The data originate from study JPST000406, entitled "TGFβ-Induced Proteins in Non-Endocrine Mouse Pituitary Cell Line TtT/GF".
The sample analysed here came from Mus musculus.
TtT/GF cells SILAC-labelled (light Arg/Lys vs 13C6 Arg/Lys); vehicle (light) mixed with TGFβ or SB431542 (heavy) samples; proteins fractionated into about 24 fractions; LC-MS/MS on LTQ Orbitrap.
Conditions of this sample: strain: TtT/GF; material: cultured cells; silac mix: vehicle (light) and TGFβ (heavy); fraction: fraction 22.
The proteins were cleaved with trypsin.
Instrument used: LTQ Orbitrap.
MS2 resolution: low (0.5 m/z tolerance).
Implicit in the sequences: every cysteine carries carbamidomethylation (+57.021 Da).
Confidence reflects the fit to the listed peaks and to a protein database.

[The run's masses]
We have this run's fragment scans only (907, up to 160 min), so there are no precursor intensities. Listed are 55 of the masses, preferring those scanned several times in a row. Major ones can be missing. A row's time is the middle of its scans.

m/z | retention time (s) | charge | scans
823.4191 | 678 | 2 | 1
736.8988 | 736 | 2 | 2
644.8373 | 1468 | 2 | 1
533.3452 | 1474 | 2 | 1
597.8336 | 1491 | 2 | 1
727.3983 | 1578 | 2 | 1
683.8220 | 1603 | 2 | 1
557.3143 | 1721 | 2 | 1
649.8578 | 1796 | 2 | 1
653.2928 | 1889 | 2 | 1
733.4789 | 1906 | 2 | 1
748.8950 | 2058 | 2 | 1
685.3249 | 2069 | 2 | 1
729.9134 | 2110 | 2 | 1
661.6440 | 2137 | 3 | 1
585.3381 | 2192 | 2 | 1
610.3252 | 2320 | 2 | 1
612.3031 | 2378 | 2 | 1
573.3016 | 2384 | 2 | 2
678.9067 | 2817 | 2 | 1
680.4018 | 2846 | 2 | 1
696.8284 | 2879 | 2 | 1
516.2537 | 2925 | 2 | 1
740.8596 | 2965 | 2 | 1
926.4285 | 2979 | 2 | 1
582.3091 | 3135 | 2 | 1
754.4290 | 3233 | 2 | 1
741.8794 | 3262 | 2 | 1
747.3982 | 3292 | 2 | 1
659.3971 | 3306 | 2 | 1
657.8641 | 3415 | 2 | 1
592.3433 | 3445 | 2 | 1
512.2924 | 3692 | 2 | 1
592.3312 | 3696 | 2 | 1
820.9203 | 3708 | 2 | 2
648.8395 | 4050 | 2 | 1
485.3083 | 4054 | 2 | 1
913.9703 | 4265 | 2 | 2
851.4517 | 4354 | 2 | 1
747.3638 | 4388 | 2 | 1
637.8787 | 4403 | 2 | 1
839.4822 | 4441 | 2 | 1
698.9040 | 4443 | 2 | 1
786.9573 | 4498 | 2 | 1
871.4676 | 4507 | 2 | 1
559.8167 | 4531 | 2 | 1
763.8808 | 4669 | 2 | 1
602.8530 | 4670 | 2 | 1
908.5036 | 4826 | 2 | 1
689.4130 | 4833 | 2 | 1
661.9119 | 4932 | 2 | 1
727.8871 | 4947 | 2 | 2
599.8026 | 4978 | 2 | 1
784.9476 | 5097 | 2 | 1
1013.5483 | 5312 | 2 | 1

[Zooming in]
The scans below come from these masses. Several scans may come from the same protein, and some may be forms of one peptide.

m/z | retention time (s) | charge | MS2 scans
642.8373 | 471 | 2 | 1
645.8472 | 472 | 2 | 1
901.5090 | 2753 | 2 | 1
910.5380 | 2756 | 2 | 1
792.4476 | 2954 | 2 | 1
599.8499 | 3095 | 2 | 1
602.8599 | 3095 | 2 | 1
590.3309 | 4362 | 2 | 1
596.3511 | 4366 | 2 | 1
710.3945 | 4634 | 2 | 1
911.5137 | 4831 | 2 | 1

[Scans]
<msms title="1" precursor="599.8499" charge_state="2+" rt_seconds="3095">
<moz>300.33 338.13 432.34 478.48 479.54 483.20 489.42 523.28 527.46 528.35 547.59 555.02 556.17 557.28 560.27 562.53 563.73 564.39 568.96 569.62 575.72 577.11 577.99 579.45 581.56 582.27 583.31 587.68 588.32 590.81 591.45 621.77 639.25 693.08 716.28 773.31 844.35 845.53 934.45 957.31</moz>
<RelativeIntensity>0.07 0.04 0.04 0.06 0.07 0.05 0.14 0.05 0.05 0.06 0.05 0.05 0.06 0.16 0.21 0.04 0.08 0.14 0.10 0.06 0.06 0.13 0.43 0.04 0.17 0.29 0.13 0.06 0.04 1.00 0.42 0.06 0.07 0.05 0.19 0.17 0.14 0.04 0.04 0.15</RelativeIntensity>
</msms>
Assignments: y6 = 560.27, y8 +GV = 716.28, y9 +G = 773.31, y10 +A = 844.35, y11 +L = 957.31, b5 = 483.20, b7 +GV = 639.25, b3-NH3 = 338.13, b6-NH3 = 523.28, p-H2O++ = 590.81, y10 M+1 = 845.53
Likeliest peptide: QLLAGGVAGAVSR
Match confidence: near certain, 99%

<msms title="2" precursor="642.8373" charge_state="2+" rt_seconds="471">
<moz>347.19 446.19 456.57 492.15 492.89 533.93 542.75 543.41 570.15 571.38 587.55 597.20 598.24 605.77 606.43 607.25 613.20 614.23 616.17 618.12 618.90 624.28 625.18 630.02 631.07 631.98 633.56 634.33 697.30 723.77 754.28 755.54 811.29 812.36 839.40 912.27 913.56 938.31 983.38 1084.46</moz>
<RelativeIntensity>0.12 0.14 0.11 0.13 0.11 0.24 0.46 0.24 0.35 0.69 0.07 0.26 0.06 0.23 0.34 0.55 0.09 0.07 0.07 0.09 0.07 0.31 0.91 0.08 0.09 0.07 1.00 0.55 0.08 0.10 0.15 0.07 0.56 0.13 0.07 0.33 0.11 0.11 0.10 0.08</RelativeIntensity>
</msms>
Assignments: y3 +TAR = 347.19, y4 +V = 446.19, y6 +NH = 697.30, y7 +G = 754.28, y8 +G = 811.29, y9 +T = 912.27, y9++ = 456.57, y10 +A = 983.38, y10++ = 492.15, y11 +T = 1084.46, y11++ = 542.75, b9 = 839.40, b10 +V = 938.31, b7-H2O = 570.15, p-H2O++ = 633.56, y8 M+1 = 812.36
Likeliest peptide: SLTATGGNHVTAR
Match confidence: near certain, 99%

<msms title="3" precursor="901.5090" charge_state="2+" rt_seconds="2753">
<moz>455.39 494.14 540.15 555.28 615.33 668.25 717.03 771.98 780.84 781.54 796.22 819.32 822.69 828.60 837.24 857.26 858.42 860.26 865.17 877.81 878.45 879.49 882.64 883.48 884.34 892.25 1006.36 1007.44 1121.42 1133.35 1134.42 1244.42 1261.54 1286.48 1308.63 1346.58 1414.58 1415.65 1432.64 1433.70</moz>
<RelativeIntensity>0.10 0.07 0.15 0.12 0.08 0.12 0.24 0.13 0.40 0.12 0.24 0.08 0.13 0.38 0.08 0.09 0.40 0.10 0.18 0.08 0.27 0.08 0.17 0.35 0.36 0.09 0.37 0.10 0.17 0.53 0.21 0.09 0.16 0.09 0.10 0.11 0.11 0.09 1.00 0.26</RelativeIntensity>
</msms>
Assignments: y4 = 494.14, y8 = 878.45, y9 +K = 1006.36, y10 +D = 1121.42, y12++ +TL = 668.25, y13 +P = 1432.64, y13++ = 717.03, y14++ +K = 780.84, b7 = 796.22, b12 = 1308.63, b15++ +TFV = 828.60, y8-H2O = 860.26, y13-H2O = 1414.58, y14-H2O++ = 771.98, a5 = 540.15, p-H2O++ = 892.25, y8 M+1 = 879.49, y9 M+1 = 1007.44, y13-H2O M+1 = 1415.65, y13 M+1 = 1433.70
Likeliest peptide: IQKPTLDKPSAETFVK
Match confidence: near certain, 99%

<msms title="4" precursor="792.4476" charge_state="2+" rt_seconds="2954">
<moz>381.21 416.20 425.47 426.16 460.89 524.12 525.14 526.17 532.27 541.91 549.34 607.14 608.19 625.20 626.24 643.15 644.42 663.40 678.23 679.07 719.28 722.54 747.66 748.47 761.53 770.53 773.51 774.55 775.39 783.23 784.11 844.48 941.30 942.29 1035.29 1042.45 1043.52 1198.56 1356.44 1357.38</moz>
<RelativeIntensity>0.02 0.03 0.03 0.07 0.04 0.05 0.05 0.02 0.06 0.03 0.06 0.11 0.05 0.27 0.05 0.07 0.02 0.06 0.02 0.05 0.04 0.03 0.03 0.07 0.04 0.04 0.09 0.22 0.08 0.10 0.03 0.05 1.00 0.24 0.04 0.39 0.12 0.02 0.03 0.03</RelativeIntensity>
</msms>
Assignments: y5 = 549.34, y8 +PPT = 844.48, y9 +P = 941.30, y10 +T = 1042.45, y12 +GV = 1198.56, b7 = 643.15, b11 = 1035.29, y5-NH3 = 532.27, b5-NH3 = 426.16, b6-H2O = 524.12, b6-NH3 = 525.14, b7-H2O = 625.20, p-H2O++ = 783.23, b6-NH3 M+1 = 526.17, y9 M+1 = 942.29, y10 M+1 = 1043.52
Likeliest peptide: VQGTGVTPPPTPLGTR[Label:13C(6)]
Match confidence: very likely, 90%

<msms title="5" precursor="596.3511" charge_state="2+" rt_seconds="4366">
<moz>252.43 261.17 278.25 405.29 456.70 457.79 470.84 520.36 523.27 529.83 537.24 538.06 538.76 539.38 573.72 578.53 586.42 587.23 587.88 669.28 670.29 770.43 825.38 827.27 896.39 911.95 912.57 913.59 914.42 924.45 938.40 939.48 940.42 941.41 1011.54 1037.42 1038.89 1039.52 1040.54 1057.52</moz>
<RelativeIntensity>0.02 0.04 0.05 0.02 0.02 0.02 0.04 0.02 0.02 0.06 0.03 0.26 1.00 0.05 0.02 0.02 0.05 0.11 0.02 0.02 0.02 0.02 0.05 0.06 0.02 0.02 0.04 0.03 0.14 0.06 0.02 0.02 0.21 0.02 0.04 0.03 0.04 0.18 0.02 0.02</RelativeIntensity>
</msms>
Assignments: y8 = 914.42, y8++ = 457.79, y9++ +R[Label:13C(6)] = 538.76, b5 = 669.28, b6 +T = 770.43, b7 +G = 827.27, b8 +L = 940.42, b9 +V = 1039.52, b2-NH3 = 261.17, a9 = 1011.54, p-H2O++ = 587.23, b8 M+1 = 941.41, b9 M+1 = 1040.54
Likeliest peptide: DR[Label:13C(6)]PFFTGLVK[Label:13C(6)]
Match confidence: near certain, 99%

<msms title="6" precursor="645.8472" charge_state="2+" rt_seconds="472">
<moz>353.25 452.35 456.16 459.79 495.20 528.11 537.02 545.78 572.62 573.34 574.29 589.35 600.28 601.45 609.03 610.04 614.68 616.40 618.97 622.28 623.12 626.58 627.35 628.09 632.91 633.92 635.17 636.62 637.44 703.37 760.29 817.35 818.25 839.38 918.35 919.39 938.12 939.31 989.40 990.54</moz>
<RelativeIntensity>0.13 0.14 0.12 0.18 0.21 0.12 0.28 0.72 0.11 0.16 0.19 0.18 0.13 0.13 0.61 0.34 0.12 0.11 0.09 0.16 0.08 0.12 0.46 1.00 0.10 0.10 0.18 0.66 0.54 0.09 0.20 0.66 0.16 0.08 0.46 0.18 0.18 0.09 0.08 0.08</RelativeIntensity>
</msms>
Compared with scan 2, the neutral mass is about 6.02 Da heavier. Recurring here: that scan's b9. Shifted by that mass: scan 2's y3 to 353.25, y4 to 452.35, y6 to 703.37, y7 to 760.29, y8 to 817.35.
Assignments: y3 +TAR[Label:13C(6)] = 353.25, y4 +V = 452.35, y5 +H = 589.35, y6 +N = 703.37, y7 +G = 760.29, y8 +G = 817.35, y9 +T = 918.35, y9++ = 459.79, y10 +A = 989.40, y10++ = 495.20, y11++ +T = 545.78, b9 = 839.38, b5-H2O = 456.16, p-H2O++ = 636.62, y8 M+1 = 818.25, y9 M+1 = 919.39
Likeliest peptide: SLTATGGNHVTAR[Label:13C(6)]
Match confidence: near certain, 99%

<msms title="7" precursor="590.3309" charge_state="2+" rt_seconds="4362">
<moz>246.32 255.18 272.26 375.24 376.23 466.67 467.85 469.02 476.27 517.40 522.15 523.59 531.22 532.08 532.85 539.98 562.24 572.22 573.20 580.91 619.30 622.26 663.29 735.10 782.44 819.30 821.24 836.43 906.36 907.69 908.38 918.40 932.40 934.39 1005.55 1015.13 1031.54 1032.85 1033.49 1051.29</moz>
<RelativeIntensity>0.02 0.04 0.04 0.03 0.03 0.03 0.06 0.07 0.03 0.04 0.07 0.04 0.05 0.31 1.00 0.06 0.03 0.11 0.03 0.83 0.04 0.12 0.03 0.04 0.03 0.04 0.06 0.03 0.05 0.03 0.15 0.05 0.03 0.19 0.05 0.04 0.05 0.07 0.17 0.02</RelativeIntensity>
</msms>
Assignments: y8 = 908.38, y9++ +R = 532.85, b2 +DR = 272.26, b5 +PFF = 663.29, b7 +TG = 821.24, b8 +L = 934.39, b9 +V = 1033.49, b2-NH3 = 255.18, a9 = 1005.55, p-H2O++ = 580.91
Likeliest peptide: DRPFFTGLVK
Match confidence: near certain, 99%

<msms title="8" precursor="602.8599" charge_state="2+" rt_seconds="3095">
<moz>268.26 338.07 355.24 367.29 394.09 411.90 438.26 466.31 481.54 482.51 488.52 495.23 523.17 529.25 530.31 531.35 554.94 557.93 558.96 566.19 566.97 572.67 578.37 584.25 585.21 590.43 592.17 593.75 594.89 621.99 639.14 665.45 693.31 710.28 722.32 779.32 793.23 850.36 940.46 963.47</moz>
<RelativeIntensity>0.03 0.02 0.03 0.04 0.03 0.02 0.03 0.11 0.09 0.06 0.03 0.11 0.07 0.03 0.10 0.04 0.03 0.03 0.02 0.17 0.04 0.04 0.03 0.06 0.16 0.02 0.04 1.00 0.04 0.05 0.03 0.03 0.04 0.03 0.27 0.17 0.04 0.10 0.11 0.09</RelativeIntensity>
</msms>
Against scan 1, the neutral mass is about 6.02 Da heavier. Moved by the same mass: scan 1's y6 to 566.19, y8 to 722.32, y9 to 779.32, y10 to 850.36, y11 to 963.47.
Assignments: y3 +VSR[Label:13C(6)] = 367.29, y4 +A = 438.26, y5 +G = 495.23, y6 +A = 566.19, y7 +V = 665.45, y8 +G = 722.32, y9 +G = 779.32, y10 +A = 850.36, y11 +L = 963.47, b3 +QLL = 355.24, b8 = 710.28, b3-NH3 = 338.07, b5-NH3 = 466.31, b6-NH3 = 523.17, b8-NH3 = 693.31, p-H2O++ = 593.75
Likeliest peptide: QLLAGGVAGAVSR[Label:13C(6)]
Match confidence: near certain, 99%

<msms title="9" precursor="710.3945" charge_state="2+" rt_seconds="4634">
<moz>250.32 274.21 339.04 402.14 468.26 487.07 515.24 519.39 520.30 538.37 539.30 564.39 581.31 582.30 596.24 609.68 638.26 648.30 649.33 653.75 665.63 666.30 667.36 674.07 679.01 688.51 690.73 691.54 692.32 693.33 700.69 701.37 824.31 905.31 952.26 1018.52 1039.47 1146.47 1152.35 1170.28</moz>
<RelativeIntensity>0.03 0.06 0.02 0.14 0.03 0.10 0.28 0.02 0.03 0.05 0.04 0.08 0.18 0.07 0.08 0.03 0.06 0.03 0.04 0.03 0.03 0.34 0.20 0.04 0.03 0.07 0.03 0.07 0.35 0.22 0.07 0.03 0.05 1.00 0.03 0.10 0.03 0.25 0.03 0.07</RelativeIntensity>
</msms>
Assignments: y2 +PK[Label:13C(6)] = 250.32, y4 +SM = 468.26, y6 +GA = 596.24, y9 +PVL = 905.31, y10 +I = 1018.52, y11 +Q = 1146.47, y12++ +C = 653.75, b2 +LC = 274.21, b3 +Q = 402.14, b4 +I = 515.24, b7 +PVL = 824.31, b9 +GA = 952.26, b10 +S = 1039.47, y7-NH3 = 692.32, a4 = 487.07, p-H2O++ = 701.37
Likeliest peptide: LCQIPVLGASMPK[Label:13C(6)]
Match confidence: near certain, 99%

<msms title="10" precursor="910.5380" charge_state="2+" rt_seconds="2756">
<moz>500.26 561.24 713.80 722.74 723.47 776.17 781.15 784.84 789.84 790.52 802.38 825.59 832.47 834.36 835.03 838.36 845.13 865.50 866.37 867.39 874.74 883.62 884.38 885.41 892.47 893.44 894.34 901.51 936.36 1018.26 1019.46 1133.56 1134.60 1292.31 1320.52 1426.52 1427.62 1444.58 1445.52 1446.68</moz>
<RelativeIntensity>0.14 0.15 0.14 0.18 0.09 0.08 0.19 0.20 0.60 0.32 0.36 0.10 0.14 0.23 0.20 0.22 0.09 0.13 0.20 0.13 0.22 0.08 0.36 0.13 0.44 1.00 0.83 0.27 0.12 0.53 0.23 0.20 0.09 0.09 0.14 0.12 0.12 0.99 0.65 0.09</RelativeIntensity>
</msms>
Assignments: y4 = 500.26, y8 = 884.38, y10 +DK[Label:13C(6)] = 1133.56, y13 +PTL = 1444.58, y13++ = 722.74, y14++ +K[Label:13C(6)] = 789.84, b7 = 802.38, b8 +K[Label:13C(6)] = 936.36, b12 = 1320.52, b14++ +TF = 784.84, b15++ +V = 834.36, y8-H2O = 866.37, y13-NH3 = 1427.62, y13-H2O++ = 713.80, p-H2O++ = 901.51, y8 M+1 = 885.41, y10 M+1 = 1134.60, y13 M+1 = 1445.52
Likeliest peptide: IQK[Label:13C(6)]PTLDK[Label:13C(6)]PSAETFVK[Label:13C(6)]
Match confidence: near certain, 99%

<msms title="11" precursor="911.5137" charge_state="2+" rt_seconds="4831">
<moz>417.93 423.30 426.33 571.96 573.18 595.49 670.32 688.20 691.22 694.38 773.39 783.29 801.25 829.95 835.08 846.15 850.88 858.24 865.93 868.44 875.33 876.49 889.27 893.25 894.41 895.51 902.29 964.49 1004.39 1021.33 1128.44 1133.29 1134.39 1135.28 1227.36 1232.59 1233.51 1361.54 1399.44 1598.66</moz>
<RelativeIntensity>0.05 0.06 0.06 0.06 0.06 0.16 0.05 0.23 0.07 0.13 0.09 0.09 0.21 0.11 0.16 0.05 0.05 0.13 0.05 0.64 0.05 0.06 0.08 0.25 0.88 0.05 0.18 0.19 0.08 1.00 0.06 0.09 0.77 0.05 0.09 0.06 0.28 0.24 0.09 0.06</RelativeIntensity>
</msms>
Assignments: y4 = 423.30, y7 +VTA = 694.38, y10 +GNV = 964.49, y11 +G = 1021.33, y12 +I = 1134.39, y13 +V = 1233.51, y14 +Q = 1361.54, y17++ +PSL = 829.95, b6 = 688.20, b7 +I = 801.25, b8 +G = 858.24, b11 +GNV = 1128.44, b12 +V = 1227.36, b14 +TA = 1399.44, b16 +AQ = 1598.66, y9-H2O = 889.27, y11-NH3 = 1004.39, b5-NH3 = 571.96, b6-H2O = 670.32, b7-H2O = 783.29, a7 = 773.39, p-H2O++ = 902.29, y12 M+1 = 1135.28
Likeliest peptide: YPSLQVIGGNVVTAAQAK[Label:13C(6)]
Match confidence: near certain, 99%

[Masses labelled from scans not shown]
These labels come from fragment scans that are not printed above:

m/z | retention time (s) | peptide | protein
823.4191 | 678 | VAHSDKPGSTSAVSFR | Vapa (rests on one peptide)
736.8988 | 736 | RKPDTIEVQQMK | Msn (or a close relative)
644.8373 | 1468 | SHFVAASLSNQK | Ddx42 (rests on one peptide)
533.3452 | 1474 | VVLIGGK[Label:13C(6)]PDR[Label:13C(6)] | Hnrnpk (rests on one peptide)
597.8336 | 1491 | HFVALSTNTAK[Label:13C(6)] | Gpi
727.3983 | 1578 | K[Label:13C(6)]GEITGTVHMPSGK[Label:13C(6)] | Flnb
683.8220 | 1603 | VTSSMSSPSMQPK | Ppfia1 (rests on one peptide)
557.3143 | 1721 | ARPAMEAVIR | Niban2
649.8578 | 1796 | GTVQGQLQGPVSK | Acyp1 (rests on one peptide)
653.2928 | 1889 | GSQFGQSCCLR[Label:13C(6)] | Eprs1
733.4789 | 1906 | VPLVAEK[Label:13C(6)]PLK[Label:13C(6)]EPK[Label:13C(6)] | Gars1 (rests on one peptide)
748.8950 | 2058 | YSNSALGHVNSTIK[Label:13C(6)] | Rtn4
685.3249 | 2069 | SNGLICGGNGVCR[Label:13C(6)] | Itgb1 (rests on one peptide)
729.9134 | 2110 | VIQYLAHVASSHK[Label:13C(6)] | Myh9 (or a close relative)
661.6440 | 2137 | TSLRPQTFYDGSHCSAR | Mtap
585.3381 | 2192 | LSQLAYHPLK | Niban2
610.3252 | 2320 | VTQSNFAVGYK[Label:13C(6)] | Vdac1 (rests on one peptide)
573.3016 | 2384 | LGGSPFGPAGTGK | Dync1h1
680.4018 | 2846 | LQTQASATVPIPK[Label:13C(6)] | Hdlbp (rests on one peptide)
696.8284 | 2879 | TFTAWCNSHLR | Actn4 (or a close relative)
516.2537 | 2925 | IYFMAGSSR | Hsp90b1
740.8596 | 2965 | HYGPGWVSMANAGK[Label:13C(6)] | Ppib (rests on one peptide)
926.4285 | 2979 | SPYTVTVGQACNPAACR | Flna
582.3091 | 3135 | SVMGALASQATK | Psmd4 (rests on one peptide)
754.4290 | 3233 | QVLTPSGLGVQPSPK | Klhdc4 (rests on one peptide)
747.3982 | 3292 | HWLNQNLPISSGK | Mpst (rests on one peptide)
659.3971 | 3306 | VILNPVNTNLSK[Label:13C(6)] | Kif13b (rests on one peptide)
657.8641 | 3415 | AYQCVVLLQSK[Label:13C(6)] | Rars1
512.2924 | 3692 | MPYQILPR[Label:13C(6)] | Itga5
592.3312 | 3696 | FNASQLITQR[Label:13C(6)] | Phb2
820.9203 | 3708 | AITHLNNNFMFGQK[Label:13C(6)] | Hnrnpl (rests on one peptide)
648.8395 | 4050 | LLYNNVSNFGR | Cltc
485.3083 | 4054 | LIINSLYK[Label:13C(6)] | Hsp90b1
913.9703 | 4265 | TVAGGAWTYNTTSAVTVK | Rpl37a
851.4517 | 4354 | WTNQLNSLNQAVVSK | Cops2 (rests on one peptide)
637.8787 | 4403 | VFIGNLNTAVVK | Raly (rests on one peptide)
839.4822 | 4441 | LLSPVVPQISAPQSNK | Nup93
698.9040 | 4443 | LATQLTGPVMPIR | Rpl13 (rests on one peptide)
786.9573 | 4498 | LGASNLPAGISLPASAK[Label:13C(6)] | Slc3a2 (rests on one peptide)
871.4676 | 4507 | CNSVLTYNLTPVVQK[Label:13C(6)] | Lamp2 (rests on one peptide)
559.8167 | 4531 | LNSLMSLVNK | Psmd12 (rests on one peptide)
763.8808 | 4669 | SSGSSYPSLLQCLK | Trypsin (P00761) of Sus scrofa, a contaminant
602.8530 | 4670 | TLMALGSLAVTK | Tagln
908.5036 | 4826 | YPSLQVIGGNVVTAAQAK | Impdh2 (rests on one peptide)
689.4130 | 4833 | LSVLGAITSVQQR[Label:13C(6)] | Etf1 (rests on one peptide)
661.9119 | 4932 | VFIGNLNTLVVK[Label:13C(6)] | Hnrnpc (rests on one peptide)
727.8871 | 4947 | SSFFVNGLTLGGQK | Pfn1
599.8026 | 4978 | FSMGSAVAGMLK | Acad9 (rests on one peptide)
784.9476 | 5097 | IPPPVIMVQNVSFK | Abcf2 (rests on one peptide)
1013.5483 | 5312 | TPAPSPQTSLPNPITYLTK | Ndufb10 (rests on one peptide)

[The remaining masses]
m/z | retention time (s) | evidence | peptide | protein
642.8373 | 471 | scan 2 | SLTATGGNHVTAR | Flnc
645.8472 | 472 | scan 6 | SLTATGGNHVTAR[Label:13C(6)] | Flnc
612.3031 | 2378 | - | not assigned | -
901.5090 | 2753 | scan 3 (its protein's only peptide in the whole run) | IQKPTLDKPSAETFVK | Hsd17b12 (rests on one peptide)
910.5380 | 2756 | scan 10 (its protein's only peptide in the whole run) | IQK[Label:13C(6)]PTLDK[Label:13C(6)]PSAETFVK[Label:13C(6)] | Hsd17b12 (rests on one peptide)
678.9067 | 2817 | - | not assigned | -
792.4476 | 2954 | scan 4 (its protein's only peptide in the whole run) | VQGTGVTPPPTPLGTR[Label:13C(6)] | Pdxdc1 (rests on one peptide)
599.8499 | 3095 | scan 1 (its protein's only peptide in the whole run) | QLLAGGVAGAVSR | Slc25a24 (rests on one peptide)
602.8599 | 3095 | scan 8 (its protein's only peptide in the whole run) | QLLAGGVAGAVSR[Label:13C(6)] | Slc25a24 (rests on one peptide)
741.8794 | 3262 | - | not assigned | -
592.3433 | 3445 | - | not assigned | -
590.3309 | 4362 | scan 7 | DRPFFTGLVK | Nme1
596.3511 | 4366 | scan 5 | DR[Label:13C(6)]PFFTGLVK[Label:13C(6)] | Nme1
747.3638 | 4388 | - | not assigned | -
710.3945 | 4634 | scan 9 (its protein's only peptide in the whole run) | LCQIPVLGASMPK[Label:13C(6)] | Ltbp1 (rests on one peptide)
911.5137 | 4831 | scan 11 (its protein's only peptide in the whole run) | YPSLQVIGGNVVTAAQAK[Label:13C(6)] | Impdh2 (rests on one peptide)